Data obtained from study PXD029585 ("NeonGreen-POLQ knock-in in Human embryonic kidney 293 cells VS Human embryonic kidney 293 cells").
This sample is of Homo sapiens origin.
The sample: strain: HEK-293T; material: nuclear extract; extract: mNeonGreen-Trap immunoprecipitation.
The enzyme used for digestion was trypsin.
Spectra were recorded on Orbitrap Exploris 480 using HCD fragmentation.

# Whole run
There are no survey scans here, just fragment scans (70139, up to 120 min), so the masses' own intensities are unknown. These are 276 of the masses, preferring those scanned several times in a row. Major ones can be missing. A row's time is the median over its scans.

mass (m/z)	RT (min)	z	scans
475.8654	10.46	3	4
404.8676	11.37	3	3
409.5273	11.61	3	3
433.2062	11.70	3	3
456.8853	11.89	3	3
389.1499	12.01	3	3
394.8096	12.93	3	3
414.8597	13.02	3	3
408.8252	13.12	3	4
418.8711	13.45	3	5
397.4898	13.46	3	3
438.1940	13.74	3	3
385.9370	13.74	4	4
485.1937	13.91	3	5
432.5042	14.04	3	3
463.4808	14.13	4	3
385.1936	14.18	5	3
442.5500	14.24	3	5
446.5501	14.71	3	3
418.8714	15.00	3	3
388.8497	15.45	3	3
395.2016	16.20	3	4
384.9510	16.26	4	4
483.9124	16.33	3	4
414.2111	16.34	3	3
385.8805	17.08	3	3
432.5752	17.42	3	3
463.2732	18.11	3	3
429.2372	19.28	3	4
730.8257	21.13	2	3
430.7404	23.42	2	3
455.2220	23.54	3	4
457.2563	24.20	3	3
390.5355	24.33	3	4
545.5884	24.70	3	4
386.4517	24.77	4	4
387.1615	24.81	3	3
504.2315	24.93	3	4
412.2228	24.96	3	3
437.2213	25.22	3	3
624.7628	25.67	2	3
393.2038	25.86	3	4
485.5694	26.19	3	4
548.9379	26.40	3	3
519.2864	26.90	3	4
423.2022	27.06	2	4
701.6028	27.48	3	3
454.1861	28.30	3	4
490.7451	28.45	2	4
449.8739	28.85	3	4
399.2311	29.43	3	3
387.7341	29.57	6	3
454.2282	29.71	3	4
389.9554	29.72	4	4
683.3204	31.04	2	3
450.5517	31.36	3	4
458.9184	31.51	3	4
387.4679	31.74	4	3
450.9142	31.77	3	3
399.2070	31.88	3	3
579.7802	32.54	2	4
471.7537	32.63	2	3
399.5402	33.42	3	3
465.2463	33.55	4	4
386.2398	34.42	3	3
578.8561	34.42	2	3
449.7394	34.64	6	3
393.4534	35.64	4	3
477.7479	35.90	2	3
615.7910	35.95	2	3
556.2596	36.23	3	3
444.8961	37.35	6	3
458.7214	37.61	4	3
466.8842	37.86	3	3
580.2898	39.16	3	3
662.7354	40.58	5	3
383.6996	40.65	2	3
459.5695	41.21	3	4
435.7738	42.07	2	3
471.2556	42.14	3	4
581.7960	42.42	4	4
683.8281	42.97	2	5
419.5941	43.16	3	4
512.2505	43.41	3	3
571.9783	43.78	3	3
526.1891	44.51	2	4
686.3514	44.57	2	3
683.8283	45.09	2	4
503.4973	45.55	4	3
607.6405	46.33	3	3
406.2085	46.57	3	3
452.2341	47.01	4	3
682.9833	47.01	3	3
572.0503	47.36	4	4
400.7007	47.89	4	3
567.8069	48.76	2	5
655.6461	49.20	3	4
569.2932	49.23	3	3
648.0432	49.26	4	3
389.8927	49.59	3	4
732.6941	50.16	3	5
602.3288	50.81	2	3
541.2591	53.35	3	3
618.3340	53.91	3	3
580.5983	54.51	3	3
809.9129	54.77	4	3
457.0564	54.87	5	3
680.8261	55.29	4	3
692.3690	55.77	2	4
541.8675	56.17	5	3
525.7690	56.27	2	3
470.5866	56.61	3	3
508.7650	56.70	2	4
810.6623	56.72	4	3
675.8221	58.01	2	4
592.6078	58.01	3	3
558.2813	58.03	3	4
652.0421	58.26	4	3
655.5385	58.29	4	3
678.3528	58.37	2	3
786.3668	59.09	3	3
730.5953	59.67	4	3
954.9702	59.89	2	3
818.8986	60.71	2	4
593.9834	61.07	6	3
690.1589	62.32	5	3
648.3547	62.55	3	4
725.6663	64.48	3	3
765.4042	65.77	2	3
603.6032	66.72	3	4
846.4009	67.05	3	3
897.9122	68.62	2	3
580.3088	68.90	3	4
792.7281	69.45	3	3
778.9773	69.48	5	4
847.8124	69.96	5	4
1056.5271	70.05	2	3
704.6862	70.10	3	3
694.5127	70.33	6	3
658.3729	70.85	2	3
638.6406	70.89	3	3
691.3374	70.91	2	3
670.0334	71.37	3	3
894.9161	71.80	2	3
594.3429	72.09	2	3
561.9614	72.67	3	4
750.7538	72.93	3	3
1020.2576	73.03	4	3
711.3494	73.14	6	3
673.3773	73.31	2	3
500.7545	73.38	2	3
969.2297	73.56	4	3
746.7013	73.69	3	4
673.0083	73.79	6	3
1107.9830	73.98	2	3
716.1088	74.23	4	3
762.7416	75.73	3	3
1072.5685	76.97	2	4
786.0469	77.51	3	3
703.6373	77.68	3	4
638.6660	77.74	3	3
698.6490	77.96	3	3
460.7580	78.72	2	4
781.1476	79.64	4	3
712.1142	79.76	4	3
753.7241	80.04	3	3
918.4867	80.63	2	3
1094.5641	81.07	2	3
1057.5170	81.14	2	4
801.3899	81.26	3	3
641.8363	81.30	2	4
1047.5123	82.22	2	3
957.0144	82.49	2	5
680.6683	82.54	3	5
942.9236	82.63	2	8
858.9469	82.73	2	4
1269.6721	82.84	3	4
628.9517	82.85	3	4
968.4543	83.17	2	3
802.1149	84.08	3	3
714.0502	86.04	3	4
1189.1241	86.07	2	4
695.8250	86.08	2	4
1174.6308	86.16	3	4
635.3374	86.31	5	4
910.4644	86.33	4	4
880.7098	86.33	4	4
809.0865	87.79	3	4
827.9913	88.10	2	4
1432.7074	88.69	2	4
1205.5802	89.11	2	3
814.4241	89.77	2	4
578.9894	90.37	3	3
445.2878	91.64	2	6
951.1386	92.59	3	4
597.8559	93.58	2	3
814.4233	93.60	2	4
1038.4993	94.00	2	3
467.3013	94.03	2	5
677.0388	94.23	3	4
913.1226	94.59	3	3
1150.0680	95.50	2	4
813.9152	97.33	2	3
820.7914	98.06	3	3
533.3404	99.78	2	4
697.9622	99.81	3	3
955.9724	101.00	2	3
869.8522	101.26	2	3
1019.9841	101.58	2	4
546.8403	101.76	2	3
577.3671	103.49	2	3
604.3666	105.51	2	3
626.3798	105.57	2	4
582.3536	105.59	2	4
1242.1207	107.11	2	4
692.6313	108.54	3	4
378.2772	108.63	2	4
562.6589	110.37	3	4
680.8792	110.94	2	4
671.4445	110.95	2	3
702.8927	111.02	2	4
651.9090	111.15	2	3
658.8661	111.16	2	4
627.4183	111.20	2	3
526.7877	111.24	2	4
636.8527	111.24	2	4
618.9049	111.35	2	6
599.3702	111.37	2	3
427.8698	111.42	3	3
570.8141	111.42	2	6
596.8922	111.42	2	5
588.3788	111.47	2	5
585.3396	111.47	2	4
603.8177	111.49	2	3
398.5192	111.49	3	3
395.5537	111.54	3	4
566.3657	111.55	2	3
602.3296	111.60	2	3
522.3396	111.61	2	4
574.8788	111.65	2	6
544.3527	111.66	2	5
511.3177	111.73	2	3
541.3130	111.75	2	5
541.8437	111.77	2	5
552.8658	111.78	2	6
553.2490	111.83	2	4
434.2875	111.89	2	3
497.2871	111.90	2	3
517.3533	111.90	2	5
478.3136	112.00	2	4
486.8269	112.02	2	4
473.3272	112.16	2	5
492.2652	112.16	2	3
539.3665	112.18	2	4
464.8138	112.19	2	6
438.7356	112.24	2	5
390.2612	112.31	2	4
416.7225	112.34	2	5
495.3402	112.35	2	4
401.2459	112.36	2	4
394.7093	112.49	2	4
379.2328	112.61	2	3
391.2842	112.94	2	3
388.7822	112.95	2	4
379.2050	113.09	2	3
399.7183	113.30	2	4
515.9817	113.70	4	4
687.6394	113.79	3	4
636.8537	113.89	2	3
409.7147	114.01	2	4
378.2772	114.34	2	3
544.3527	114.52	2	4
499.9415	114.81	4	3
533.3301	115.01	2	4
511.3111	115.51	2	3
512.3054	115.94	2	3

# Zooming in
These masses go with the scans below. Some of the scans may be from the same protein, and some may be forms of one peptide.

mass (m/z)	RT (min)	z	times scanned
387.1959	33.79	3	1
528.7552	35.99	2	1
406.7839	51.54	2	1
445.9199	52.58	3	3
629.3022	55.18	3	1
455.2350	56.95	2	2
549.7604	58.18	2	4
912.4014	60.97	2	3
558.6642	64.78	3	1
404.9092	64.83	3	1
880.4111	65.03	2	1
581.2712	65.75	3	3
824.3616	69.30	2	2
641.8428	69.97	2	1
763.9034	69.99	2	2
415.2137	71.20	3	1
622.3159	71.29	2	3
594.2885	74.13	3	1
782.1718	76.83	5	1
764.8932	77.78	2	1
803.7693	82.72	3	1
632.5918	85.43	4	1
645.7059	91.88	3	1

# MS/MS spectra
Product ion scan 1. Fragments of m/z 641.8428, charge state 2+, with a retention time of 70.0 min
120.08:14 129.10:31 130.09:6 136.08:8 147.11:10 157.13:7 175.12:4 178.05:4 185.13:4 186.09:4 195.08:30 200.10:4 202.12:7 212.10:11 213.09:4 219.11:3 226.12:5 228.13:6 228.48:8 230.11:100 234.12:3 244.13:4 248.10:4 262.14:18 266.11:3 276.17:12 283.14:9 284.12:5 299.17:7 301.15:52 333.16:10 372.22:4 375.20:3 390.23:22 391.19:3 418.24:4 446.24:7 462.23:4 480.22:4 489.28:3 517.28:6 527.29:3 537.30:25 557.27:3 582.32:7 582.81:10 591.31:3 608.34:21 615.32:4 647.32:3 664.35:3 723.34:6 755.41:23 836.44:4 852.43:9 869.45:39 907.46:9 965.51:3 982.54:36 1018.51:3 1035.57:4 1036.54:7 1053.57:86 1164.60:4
Candidate: TQALNFAFKDK
Conf.: firm
Annotation:
147.11 y1
390.23 y3
537.30 y4
608.34 y5
755.41 y6
869.45 y7
982.54 y8
1053.57 y9
527.29 y9²⁺
591.31 y10²⁺
230.11 b2
301.15 b3
129.10 y1-H2O
130.09 y1-NH3
244.13 y2-H2O
372.22 y3-H2O
852.43 y7-NH3
965.51 y8-NH3
1035.57 y9-H2O
1036.54 y9-NH3
1164.60 y10-NH3
582.32 y10-H2O²⁺
582.81 y10-NH3²⁺
212.10 b2-H2O
213.09 b2-NH3
283.14 b3-H2O
284.12 b3-NH3
202.12 a2
157.13 internal AL-CO
185.13 internal AL
200.10 internal QA
219.11 internal FA
228.13 internal LN
276.17 internal FK
299.17 internal ALN
333.16 internal NFA
375.20 internal LNF
446.24 internal ALNF
480.22 internal NFAF
120.08 imm F

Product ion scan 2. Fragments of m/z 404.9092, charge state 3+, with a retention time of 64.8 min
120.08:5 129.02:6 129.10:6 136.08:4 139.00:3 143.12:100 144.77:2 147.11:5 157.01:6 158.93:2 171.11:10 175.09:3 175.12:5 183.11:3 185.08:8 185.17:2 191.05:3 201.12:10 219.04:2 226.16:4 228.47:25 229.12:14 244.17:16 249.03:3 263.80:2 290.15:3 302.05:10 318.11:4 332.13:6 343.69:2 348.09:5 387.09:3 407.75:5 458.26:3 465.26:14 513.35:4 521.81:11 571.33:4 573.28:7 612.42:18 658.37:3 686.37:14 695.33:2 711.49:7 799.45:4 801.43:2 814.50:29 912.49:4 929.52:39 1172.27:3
Candidate: GIIDCVVRIPK
Conf.: firm
Annotation:
147.11 y1
244.17 y2
513.35 y4
612.42 y5
711.49 y6
814.50 y7
407.75 y7²⁺
929.52 y8
465.26 y8²⁺
521.81 y9²⁺
171.11 b2
129.10 y1-H2O
226.16 y2-H2O
912.49 y8-NH3
143.12 a2
191.05 internal DC-CO
201.12 internal ID-CO
219.04 internal DC
229.12 internal ID
318.11 internal DCV
332.13 internal IDC
458.26 internal CVVR

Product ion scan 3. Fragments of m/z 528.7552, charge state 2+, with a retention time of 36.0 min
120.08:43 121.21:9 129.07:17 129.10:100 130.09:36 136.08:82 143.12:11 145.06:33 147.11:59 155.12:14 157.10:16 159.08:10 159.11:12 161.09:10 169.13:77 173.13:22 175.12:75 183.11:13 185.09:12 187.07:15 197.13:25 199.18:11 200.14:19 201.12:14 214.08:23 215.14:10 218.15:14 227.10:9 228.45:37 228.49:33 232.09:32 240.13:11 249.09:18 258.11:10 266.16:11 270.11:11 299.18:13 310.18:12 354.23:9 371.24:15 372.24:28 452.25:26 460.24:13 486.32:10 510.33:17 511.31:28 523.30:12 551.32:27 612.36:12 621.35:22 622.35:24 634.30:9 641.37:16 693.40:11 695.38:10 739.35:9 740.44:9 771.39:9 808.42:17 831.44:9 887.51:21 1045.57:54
Candidate: M[Oxidation]TDAAVSFAK
Conf.: firm
Annotation:
147.11 y1
218.15 y2
452.25 y4
551.32 y5
622.35 y6
693.40 y7
808.42 y8
249.09 b2
129.10 y1-H2O
130.09 y1-NH3
200.14 y2-H2O
201.12 y2-NH3
185.09 b2-CH4SO
258.11 internal DAA
120.08 imm F
Likely also present: SGSLPVGTFVQTHKK (3+, m/z 529.29): b2 145.06, b3 232.09, y5 641.37, y6 740.44, y7 887.51

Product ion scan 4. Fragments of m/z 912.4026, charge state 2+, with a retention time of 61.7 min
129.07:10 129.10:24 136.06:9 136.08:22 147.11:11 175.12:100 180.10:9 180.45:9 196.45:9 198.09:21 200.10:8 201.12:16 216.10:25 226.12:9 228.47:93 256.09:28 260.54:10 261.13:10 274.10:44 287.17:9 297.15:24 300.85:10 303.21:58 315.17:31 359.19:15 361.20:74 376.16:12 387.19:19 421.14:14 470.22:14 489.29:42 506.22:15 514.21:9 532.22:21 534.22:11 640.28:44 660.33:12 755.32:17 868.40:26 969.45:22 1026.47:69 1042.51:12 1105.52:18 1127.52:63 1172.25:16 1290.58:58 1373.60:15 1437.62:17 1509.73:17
Candidate: GTDIM[Oxidation]YTGTLDC[Trioxidation]WRK
Conf.: good
Annotation:
147.11 y1
303.21 y2
489.29 y3
640.28 y4
755.32 y5
868.40 y6
969.45 y7
1026.47 y8
1127.52 y9
1290.58 y10
1437.62 y11
274.10 b3
387.19 b4
534.22 b5
129.10 y1-H2O
256.09 b3-H2O
470.22 b5-CH4SO
359.19 a4
261.13 internal IM[Oxidation]
376.16 internal DIM[Oxidation]
136.08 imm Y

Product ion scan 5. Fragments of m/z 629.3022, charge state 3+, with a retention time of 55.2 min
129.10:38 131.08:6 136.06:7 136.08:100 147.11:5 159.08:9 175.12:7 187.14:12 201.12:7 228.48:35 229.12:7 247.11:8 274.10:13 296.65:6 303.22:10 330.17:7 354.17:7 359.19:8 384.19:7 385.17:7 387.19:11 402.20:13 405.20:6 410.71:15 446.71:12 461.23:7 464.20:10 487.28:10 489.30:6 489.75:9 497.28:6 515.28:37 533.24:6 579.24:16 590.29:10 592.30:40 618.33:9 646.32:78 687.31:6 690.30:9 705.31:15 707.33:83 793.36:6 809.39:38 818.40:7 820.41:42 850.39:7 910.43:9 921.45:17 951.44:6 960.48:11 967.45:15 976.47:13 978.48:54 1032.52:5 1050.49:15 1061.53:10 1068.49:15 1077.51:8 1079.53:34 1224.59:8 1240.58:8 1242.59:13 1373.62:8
Candidate: KGTDIM[Oxidation]YT[Dehydrated]GTLDCWRK
Conf.: tentative
Alternatives: KGTD[Dehydrated]IM[Oxidation]YTGTLDCWRK (speculative); KGT[Dehydrated]DIM[Oxidation]YTGTLDCWRK (speculative)
Annotation (best match):
147.11 y1
303.22 y2
489.30 y3
592.30 y4
296.65 y4²⁺
707.33 y5
354.17 y5²⁺
820.41 y6
410.71 y6²⁺
921.45 y7
461.23 y7²⁺
978.48 y8
489.75 y8²⁺
1061.53 y9
1224.59 y10
402.20 b4
515.28 b5
590.29 b11²⁺
129.10 y1-H2O
690.30 y5-NH3
960.48 y8-H2O
384.19 b4-H2O
385.17 b4-NH3
497.28 b5-H2O
131.08 internal GT-CO
159.08 internal GT
201.12 internal DI-CO
229.12 internal DI
247.11 internal YT[Dehydrated]
274.10 internal GTD
330.17 internal TDI
387.19 internal GTDI
136.08 imm Y

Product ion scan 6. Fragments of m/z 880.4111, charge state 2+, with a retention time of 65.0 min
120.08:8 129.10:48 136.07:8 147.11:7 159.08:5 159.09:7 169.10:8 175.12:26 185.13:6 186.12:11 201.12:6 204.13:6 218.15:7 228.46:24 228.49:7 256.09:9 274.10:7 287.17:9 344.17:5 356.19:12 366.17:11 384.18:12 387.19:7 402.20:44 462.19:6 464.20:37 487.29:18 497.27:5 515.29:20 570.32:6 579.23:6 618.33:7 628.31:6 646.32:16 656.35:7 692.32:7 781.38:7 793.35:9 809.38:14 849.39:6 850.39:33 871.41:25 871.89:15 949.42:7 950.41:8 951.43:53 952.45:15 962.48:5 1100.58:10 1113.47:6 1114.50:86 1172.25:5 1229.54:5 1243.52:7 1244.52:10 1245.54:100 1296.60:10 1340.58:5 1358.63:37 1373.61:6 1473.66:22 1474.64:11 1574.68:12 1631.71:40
Candidate: KGTDIMYTGTLDCWR
Conf.: firm
Annotation:
175.12 y1
464.20 y3
579.23 y4
692.32 y5
793.35 y6
850.39 y7
951.43 y8
1114.50 y9
1245.54 y10
1358.63 y11
1473.66 y12
1574.68 y13
1631.71 y14
186.12 b2
287.17 b3
402.20 b4
515.29 b5
646.32 b6
809.38 b7
1296.60 b12
344.17 y2-NH3
169.10 b2-NH3
384.18 b4-H2O
497.27 b5-H2O
628.31 b6-H2O
950.41 b9-NH3
618.33 a6
871.41 parent-H2O²⁺
871.89 parent-NH3²⁺
159.08 internal GT
256.09 internal GTD-H2O
274.10 internal GTD
387.19 internal GTDI
136.07 imm Y
159.09 imm W

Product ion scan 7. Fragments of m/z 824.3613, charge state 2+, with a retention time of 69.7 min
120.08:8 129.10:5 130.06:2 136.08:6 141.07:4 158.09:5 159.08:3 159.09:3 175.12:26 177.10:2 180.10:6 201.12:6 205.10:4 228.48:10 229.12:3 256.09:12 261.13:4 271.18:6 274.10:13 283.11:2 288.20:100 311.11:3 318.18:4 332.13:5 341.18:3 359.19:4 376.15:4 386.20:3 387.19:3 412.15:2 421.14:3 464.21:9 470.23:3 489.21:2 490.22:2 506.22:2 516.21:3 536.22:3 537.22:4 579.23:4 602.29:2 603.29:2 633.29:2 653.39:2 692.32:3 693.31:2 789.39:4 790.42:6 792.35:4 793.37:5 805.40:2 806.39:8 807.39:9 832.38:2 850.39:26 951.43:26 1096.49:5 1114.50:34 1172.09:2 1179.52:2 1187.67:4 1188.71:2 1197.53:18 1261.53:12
Relative to scan 6, this peptide measures about 112.10 Da lighter. Shared peaks include scan 6's y1, y3, y4, y5, y6, y7, y8 and y9.
Candidate: GTDIM[Oxidation]YTGTLDCWR
Conf.: firm
Annotation:
175.12 y1
464.21 y3
579.23 y4
692.32 y5
793.37 y6
850.39 y7
951.43 y8
1114.50 y9
1261.53 y10
159.08 b2
274.10 b3
158.09 y1-NH3
832.38 y7-H2O
1096.49 y9-H2O
1197.53 y10-CH4SO
141.07 b2-H2O
256.09 b3-H2O
516.21 b5-H2O
633.29 b6-CH4SO
792.35 parent-CH4SO²⁺
201.12 internal DI-CO
229.12 internal DI
261.13 internal IM[Oxidation]
283.11 internal M[Oxidation]Y-CO
311.11 internal M[Oxidation]Y
332.13 internal LDC
376.15 internal DIM[Oxidation]
412.15 internal M[Oxidation]YT
136.08 imm Y
159.09 imm W

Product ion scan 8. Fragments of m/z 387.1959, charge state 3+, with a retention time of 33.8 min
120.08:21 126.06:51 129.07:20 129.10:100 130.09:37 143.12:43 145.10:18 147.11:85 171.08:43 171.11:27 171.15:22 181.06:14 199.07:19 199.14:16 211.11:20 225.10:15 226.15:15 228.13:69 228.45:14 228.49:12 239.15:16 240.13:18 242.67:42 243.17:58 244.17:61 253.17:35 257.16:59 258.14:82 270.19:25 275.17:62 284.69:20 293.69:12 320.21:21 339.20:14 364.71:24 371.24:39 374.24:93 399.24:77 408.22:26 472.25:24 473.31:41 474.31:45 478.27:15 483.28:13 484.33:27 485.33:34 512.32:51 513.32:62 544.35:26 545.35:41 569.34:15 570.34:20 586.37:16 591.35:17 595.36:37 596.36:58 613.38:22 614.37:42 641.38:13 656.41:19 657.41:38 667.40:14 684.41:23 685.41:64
Candidate: ESGASHLSFPK
Conf.: good
Annotation:
147.11 y1
244.17 y2
478.27 y4
591.35 y5
364.71 y6²⁺
408.22 y7²⁺
472.25 y9²⁺
129.10 y1-H2O
130.09 y1-NH3
226.15 y2-H2O
199.07 b2-H2O
120.08 imm F
Likely also present: IRELTAVVQK (3+, m/z 386.24): b2 270.19, y2 275.17, y3 374.24, b3 399.24, y4 473.31, b4 512.32, y5 544.35, b6 684.41

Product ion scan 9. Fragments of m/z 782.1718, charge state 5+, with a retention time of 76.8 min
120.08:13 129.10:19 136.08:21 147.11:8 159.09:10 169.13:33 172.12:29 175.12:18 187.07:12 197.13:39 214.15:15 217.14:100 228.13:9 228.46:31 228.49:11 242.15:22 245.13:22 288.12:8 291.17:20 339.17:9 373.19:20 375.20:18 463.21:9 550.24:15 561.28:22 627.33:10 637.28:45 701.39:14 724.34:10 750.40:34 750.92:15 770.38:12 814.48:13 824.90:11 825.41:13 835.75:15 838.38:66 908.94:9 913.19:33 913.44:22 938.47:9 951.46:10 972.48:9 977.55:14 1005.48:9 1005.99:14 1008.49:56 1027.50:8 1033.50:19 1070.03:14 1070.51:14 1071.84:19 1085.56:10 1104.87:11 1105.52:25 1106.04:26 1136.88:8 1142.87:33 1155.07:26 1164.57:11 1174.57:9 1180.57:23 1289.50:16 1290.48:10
Candidate: LEKEEEEDDGDLPVVAEFVDERPEEVKQMEAFR
Conf.: good
Annotation:
175.12 y1
1005.48 y16²⁺
1155.07 y19²⁺
770.38 y19³⁺
835.75 y21³⁺
1289.50 b11
120.08 imm F
1005.99 y16²⁺ isotope

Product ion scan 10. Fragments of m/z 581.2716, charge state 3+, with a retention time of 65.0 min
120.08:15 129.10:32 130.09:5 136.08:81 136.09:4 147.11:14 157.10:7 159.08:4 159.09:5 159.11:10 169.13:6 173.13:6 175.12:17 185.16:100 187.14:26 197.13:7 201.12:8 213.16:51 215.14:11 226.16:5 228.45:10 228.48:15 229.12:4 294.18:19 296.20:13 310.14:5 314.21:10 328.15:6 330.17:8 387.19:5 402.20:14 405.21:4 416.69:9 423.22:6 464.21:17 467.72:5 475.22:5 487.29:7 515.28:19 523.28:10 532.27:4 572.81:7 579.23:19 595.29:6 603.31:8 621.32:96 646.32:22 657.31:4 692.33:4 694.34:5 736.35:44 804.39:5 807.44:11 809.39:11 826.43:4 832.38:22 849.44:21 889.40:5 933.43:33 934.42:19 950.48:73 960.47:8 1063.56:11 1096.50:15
Compared with scan 6, the neutral mass is about 18.01 Da lighter. Recurring here: that scan's b4, b5, b6, b7, y1, y3 and y4. Moved by the same mass: that scan's y7 to 832.38, y8 to 933.43, y9 to 1096.50.
Candidate: KGTDIMYTGT[Dehydrated]LDCWR
Conf.: good
Annotation:
175.12 y1
464.21 y3
579.23 y4
832.38 y7
416.69 y7²⁺
933.43 y8
1096.50 y9
402.20 b4
515.28 b5
646.32 b6
809.39 b7
487.29 a5
330.17 internal TDI
387.19 internal GTDI
136.08 imm Y
159.09 imm W

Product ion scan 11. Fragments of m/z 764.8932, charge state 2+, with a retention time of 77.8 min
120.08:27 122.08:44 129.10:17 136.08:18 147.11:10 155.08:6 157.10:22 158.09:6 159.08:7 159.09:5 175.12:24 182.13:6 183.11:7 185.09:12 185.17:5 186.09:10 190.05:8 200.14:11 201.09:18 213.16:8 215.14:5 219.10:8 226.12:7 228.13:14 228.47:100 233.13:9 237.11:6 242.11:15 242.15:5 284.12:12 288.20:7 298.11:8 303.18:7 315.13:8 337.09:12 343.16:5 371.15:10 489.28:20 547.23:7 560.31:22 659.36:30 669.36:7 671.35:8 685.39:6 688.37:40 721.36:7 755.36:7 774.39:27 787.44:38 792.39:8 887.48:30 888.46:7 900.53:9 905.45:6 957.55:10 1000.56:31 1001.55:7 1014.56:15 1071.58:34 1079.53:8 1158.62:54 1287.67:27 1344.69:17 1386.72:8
Candidate: SPGESALLDGWLQR
Conf.: firm
Annotation:
175.12 y1
303.18 y2
659.36 y5
774.39 y6
887.48 y7
1000.56 y8
1071.58 y9
1158.62 y10
1287.67 y11
1344.69 y12
721.36 y13²⁺
185.09 b2
242.11 b3
371.15 b4
158.09 y1-NH3
157.10 a2
343.16 a4
284.12 internal PGE
159.09 imm W

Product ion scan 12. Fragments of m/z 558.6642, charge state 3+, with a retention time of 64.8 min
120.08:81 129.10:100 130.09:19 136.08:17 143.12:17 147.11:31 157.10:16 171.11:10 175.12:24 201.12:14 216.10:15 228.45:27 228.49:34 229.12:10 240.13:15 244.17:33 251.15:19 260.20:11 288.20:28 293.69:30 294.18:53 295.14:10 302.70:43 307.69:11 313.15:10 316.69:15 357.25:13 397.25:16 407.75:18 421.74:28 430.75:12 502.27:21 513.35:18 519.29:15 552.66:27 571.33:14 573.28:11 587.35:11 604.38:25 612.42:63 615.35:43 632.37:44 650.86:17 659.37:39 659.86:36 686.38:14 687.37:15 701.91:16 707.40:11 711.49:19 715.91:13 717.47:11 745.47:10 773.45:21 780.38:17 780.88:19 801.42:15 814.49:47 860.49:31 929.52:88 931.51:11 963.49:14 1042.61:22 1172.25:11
Relative to scan 2, the neutral mass is about 461.27 Da heavier. Recurring here: scan 2's y1, y2, y4, y5, y6, y7, y7²⁺ and y8. Moved by the same mass: that scan's b2 to 632.37 (b5 here).
Candidate: QYK[Trimethyl]GIIDCVVRIPK
Conf.: fair
Annotation:
147.11 y1
244.17 y2
357.25 y3
513.35 y4
612.42 y5
711.49 y6
814.49 y7
407.75 y7²⁺
929.52 y8
1042.61 y9
519.29 b4
632.37 b5
316.69 b5²⁺
745.47 b6
860.49 b7
430.75 b7²⁺
963.49 b8
659.37 b11²⁺
715.91 b12²⁺
129.10 y1-H2O
130.09 y1-NH3
502.27 b4-NH3
251.15 b4-H2O²⁺
615.35 b5-NH3
307.69 b5-H2O²⁺
421.74 b7-H2O²⁺
650.86 b11-NH3²⁺
707.40 b12-NH3²⁺
604.38 a5
717.47 a6
552.66 parent-H2O³⁺
143.12 internal GI-CO
171.11 internal GI
201.12 internal ID-CO
229.12 internal ID
136.08 imm Y

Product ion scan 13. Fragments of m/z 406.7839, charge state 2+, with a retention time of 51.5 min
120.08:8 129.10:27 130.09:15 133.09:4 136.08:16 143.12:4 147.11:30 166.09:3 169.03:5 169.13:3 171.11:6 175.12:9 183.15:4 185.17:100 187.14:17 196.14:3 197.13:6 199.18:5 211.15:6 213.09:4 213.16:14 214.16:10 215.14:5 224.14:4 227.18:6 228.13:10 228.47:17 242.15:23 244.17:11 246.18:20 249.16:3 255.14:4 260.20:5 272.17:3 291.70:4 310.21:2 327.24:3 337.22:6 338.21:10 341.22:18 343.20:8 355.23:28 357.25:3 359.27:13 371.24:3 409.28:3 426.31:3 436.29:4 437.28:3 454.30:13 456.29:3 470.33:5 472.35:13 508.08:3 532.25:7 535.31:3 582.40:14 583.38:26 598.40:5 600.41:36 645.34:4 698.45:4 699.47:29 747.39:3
Candidate: LVQLLVK
Conf.: good
Annotation:
147.11 y1
246.18 y2
359.27 y3
472.35 y4
600.41 y5
699.47 y6
213.16 b2
341.22 b3
454.30 b4
129.10 y1-H2O
130.09 y1-NH3
583.38 y5-NH3
436.29 b4-H2O
185.17 a2
426.31 a4
199.18 internal LL-CO
214.16 internal QL-CO
227.18 internal LL
228.13 internal VQ
242.15 internal QL
355.23 internal QLL

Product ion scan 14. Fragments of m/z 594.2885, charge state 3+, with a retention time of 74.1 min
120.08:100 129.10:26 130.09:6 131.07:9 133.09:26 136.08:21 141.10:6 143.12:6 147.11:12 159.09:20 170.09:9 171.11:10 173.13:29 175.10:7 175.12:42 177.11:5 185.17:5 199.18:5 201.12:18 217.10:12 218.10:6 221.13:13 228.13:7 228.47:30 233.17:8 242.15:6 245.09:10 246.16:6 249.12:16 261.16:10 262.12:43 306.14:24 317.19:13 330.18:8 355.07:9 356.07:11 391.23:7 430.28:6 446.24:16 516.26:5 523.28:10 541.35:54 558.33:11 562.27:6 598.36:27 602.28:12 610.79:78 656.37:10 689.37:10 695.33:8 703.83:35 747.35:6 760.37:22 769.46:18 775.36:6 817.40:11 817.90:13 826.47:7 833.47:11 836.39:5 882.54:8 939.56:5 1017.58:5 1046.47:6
Candidate: FNIWPGYRWDGVDR
Conf.: firm
Annotation:
175.12 y1
446.24 y4
562.27 y9²⁺
703.83 y11²⁺
760.37 y12²⁺
817.40 y13²⁺
262.12 b2
245.09 b2-NH3
228.13 internal NI
120.08 imm F
136.08 imm Y
159.09 imm W
817.90 y13²⁺ isotope

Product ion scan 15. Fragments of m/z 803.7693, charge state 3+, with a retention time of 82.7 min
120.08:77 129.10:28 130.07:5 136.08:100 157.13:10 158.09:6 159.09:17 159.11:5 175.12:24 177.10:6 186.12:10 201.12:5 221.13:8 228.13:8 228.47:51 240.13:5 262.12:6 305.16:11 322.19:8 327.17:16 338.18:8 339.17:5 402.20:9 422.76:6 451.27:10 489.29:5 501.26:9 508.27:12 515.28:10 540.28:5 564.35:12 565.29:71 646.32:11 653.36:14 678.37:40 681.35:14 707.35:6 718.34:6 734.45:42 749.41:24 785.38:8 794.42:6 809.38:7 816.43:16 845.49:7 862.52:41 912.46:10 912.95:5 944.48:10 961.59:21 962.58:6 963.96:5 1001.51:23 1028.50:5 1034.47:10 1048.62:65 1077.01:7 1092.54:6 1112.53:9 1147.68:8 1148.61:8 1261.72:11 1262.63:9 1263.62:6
Candidate: SD[Dehydrated]GIKGLYQGFNVSVQGIIIYR
Conf.: tentative
Alternatives: S[Dehydrated]DGIKGLYQGFNVSVQGIIIYR (speculative)
Annotation (best match):
175.12 y1
338.18 y2
451.27 y3
564.35 y4
734.45 y6
862.52 y7
961.59 y8
1048.62 y9
1147.68 y10
1261.72 y11
540.28 b6
653.36 b7
816.43 b8
944.48 b9
1001.51 b10
501.26 b10²⁺
1262.63 b12
681.35 b13²⁺
158.09 y1-NH3
845.49 y7-NH3
186.12 internal KG
228.13 internal VQ
262.12 internal FN
120.08 imm F
136.08 imm Y

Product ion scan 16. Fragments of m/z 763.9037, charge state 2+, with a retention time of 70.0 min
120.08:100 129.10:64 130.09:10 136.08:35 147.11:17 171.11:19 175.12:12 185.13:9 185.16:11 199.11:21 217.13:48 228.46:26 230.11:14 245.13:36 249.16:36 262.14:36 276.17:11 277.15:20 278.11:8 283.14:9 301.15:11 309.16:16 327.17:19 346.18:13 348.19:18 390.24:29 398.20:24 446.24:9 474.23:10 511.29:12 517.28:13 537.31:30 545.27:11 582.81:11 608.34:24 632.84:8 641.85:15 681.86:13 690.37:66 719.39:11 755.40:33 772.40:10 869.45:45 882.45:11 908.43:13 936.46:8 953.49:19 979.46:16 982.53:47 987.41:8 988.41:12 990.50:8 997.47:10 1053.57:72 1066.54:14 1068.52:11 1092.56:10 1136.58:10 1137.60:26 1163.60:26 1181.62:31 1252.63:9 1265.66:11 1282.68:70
Compared with scan 1, the neutral mass is about 244.12 Da heavier. Recurring here: that scan's y1, y3, y4, y5, y6, y7, y8 and y9. Moved by the same mass: scan 1's b2 to 474.23 (b4 here), b3 to 545.27 (b5 here).
Candidate: FPTQALNFAFKDK
Conf.: firm
Annotation:
147.11 y1
262.14 y2
390.24 y3
537.31 y4
608.34 y5
755.40 y6
869.45 y7
982.53 y8
1053.57 y9
1181.62 y10
1282.68 y11
641.85 y11²⁺
690.37 y12²⁺
245.13 b2
346.18 b3
474.23 b4
545.27 b5
772.40 b7
990.50 b9
1265.66 b11
129.10 y1-H2O
130.09 y1-NH3
1163.60 y10-H2O
582.81 y10-NH3²⁺
632.84 y11-H2O²⁺
681.86 b12-H2O²⁺
217.13 a2
446.24 a4
517.28 a5
171.11 internal PT-CO
185.13 internal AL
199.11 internal PT
230.11 internal TQ
276.17 internal FK
283.14 internal TQA-H2O
301.15 internal TQA
309.16 internal PTQ-H2O
327.17 internal PTQ
398.20 internal PTQA
511.29 internal PTQAL
120.08 imm F

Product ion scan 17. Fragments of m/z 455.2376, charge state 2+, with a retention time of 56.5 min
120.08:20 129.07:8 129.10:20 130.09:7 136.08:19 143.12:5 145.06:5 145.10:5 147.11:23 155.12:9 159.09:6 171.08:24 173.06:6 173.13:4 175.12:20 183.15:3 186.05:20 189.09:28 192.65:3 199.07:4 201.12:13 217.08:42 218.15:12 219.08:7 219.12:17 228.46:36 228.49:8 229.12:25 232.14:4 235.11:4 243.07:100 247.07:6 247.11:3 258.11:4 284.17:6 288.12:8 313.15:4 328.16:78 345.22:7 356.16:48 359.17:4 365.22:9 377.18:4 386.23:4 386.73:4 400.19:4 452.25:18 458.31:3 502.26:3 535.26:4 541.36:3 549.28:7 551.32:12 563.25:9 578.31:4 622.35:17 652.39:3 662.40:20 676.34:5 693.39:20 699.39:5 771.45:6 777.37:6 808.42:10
Against scan 3, the neutral mass is about 147.04 Da lighter. Shared peaks include scan 3's y1, y2, y4, y5, y6, y7 and y8.
Candidate: TDAAVSFAK
Conf.: firm
Annotation:
147.11 y1
218.15 y2
365.22 y3
452.25 y4
551.32 y5
622.35 y6
693.39 y7
808.42 y8
217.08 b2
288.12 b3
129.10 y1-H2O
130.09 y1-NH3
201.12 y2-NH3
199.07 b2-H2O
189.09 a2
258.11 internal DAA
120.08 imm F

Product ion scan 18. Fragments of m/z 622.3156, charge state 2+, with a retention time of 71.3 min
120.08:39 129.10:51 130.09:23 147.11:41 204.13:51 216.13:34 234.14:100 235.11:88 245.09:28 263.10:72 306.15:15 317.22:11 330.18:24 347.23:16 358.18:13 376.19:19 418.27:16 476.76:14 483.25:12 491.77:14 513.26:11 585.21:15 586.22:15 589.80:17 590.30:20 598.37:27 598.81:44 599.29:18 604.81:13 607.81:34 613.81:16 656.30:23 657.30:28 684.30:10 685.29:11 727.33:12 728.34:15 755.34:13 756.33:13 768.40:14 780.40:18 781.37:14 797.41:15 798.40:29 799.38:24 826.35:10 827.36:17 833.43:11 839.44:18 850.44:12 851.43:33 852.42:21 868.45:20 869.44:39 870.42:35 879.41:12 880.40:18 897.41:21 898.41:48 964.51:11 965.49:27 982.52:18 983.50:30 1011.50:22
Candidate: no peptide assigned

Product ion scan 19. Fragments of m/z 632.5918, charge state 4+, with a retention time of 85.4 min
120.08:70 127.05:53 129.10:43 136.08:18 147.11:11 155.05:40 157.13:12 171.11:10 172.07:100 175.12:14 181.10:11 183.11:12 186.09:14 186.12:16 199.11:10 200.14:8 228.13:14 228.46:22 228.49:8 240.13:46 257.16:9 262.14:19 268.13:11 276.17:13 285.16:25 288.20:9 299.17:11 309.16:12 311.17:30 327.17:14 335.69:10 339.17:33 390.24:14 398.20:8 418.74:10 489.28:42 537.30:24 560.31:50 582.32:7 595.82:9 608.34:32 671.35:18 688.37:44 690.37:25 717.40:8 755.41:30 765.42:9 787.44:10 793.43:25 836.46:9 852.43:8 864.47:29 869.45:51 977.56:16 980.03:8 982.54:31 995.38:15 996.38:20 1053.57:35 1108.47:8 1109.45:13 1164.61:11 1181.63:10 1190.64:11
Against scan 16, the neutral mass is about 1000.55 Da heavier. Recurring here: scan 16's y4, y5, y6, y7, y8, y9, y10 and y12²⁺.
Candidate: GNLANVIRYFPTQALNFAFKDK
Conf.: firm
Annotation:
147.11 y1
262.14 y2
390.24 y3
537.30 y4
608.34 y5
755.41 y6
869.45 y7
982.54 y8
1053.57 y9
1181.63 y10
690.37 y12²⁺
980.03 y16²⁺
172.07 b2
285.16 b3
129.10 y1-H2O
852.43 y7-NH3
1164.61 y10-NH3
582.32 y10-H2O²⁺
155.05 b2-NH3
268.13 b3-NH3
339.17 b4-NH3
257.16 a3
171.11 internal PT-CO
181.10 internal PT-H2O
186.09 internal AN
199.11 internal PT
200.14 internal NL-CO
228.13 internal NL
276.17 internal FK
299.17 internal NLA
309.16 internal PTQ-H2O
327.17 internal PTQ
398.20 internal PTQA
120.08 imm F
136.08 imm Y

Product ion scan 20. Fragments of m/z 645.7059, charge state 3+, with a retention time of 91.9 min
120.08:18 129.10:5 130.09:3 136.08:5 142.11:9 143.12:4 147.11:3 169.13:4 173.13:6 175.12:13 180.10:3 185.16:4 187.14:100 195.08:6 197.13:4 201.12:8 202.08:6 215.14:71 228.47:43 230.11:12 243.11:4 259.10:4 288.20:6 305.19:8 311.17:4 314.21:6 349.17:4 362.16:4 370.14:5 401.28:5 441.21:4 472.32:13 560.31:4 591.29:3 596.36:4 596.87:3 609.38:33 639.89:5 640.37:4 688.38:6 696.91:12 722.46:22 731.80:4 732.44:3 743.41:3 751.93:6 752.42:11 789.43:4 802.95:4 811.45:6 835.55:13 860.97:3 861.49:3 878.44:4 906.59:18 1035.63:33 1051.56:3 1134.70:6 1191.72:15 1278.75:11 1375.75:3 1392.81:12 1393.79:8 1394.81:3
Candidate: TLVTQNSGVEALIHAILR
Conf.: firm
Annotation:
175.12 y1
288.20 y2
401.28 y3
472.32 y4
609.38 y5
305.19 y5²⁺
722.46 y6
835.55 y7
906.59 y8
1035.63 y9
1134.70 y10
1191.72 y11
596.36 y11²⁺
1278.75 y12
1392.81 y13
696.91 y13²⁺
811.45 y15²⁺
215.14 b2
314.21 b3
1375.75 y13-NH3
751.93 y14-H2O²⁺
752.42 y14-NH3²⁺
802.95 y15-NH3²⁺
197.13 b2-H2O
187.14 a2
173.13 internal VT-CO
201.12 internal VT
202.08 internal NS
230.11 internal TQ
243.11 internal QN
259.10 internal NSG

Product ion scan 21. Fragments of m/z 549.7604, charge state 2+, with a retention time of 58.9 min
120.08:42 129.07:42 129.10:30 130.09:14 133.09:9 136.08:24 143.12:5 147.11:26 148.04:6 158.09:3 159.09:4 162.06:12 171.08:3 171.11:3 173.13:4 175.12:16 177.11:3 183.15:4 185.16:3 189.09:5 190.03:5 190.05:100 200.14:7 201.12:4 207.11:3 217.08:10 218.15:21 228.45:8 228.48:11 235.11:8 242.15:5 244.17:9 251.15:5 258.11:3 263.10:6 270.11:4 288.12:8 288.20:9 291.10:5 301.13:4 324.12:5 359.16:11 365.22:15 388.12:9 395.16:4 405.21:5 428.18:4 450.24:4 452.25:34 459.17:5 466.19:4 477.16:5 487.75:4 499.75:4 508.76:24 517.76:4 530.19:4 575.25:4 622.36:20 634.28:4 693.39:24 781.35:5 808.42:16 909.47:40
Compared with scan 3, the neutral mass is about 42.01 Da heavier. The peaks in common include that scan's y1, y2, y4, y6, y7 and y8. Shifted by that mass: that scan's b2 to 291.10.
Candidate: [Acetyl]-M[Oxidation]TDAAVSFAK
Conf.: firm
Annotation:
147.11 y1
218.15 y2
365.22 y3
452.25 y4
622.36 y6
693.39 y7
808.42 y8
909.47 y9
190.05 b1
291.10 b2
477.16 b4
129.10 y1-H2O
130.09 y1-NH3
200.14 y2-H2O
201.12 y2-NH3
388.12 b3-H2O
530.19 b5-H2O
162.06 a1
263.10 a2
517.76 parent-CH4SO²⁺
143.12 internal AV-CO
171.11 internal AV
189.09 internal TD-CO
207.11 internal SF-CO
217.08 internal TD
235.11 internal SF
242.15 internal AAV
258.11 internal DAA
270.11 internal TDA-H2O
288.12 internal TDA
359.16 internal TDAA
405.21 internal AVSF
120.08 imm F

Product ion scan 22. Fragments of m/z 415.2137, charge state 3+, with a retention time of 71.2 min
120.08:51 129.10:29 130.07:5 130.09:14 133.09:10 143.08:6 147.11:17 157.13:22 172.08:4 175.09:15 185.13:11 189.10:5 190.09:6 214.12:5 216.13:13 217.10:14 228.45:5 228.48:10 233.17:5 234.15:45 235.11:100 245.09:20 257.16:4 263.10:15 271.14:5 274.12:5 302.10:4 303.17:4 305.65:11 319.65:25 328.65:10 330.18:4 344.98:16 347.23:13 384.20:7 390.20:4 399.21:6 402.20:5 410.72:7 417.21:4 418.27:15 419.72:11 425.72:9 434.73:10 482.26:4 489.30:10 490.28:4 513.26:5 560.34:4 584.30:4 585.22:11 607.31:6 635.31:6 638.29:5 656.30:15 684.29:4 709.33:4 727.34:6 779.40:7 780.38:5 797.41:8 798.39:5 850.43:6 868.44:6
Candidate: not identified

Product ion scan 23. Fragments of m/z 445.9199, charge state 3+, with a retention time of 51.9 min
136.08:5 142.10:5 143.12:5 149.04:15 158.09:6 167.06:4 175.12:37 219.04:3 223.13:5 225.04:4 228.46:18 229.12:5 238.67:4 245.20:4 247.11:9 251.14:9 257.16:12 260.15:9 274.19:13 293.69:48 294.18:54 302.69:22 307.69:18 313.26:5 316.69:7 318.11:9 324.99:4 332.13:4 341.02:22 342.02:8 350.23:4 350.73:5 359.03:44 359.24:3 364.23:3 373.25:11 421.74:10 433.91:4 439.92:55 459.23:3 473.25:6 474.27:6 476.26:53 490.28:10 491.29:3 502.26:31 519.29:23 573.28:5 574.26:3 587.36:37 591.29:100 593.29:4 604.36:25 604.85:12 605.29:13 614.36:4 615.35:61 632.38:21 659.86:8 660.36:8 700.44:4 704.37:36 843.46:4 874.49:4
Candidate: not identified

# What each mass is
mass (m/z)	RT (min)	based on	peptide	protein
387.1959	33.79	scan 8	ESGASHLSFPK	BUD13
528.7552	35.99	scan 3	M[Oxidation]TDAAVSFAK	SLC25A5
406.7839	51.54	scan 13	LVQLLVK	JUP
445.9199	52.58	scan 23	not assigned	-
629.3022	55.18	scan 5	KGTDIM[Oxidation]YT[Dehydrated]GTLDCWRK (only a guess)	SLC25A5, if the peptide is right
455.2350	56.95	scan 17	TDAAVSFAK	SLC25A5
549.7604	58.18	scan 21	[Acetyl]-M[Oxidation]TDAAVSFAK	SLC25A5
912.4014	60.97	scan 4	GTDIM[Oxidation]YTGTLDC[Trioxidation]WRK	SLC25A5
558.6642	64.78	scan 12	QYK[Trimethyl]GIIDCVVRIPK (uncertain)	SLC25A5 (or a close relative), if the peptide is right
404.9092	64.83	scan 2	GIIDCVVRIPK	SLC25A5 (or a close relative)
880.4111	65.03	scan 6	KGTDIMYTGTLDCWR	SLC25A5
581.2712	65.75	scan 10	KGTDIMYTGT[Dehydrated]LDCWR	SLC25A5
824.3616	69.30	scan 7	GTDIM[Oxidation]YTGTLDCWR	SLC25A5
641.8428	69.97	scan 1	TQALNFAFKDK	SLC25A5 (or a close relative)
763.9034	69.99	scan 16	FPTQALNFAFKDK	SLC25A5 (or a close relative)
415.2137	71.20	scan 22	not assigned	-
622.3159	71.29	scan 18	not assigned	-
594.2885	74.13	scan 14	FNIWPGYRWDGVDR	BUD13
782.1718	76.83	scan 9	LEKEEEEDDGDLPVVAEFVDERPEEVKQMEAFR	BUD13
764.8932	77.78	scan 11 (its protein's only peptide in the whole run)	SPGESALLDGWLQR	SLC25A28 (rests on one peptide)
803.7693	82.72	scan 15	SD[Dehydrated]GIKGLYQGFNVSVQGIIIYR (site uncertain)	SLC25A5
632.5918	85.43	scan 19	GNLANVIRYFPTQALNFAFKDK	SLC25A5 (or a close relative)
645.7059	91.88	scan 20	TLVTQNSGVEALIHAILR	JUP

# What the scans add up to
- Scans 1, 2, 3, 4, 6, 7, 10, 15, 16, 17, 19 and 21: 10 peptides of ADP/ATP translocase 2 (SLC25A5, P05141). These scans cover residues 1-10, 53-63, 73-94, 167-188 and 245-260 of its 298 residues. 4 of the peptides could also come from a close relative. Scans 5 and 12 may belong here too.
- Scans 8, 9 and 14: 3 peptides of BUD13 homolog (BUD13, Q9BRD0). These scans cover residues 66-98, 304-314 and 576-589 of its 619 residues.
- Scans 13 and 20: 2 peptides of Junction plakoglobin (JUP, P14923). These scans cover residues 427-444 and 527-533 of its 745 residues.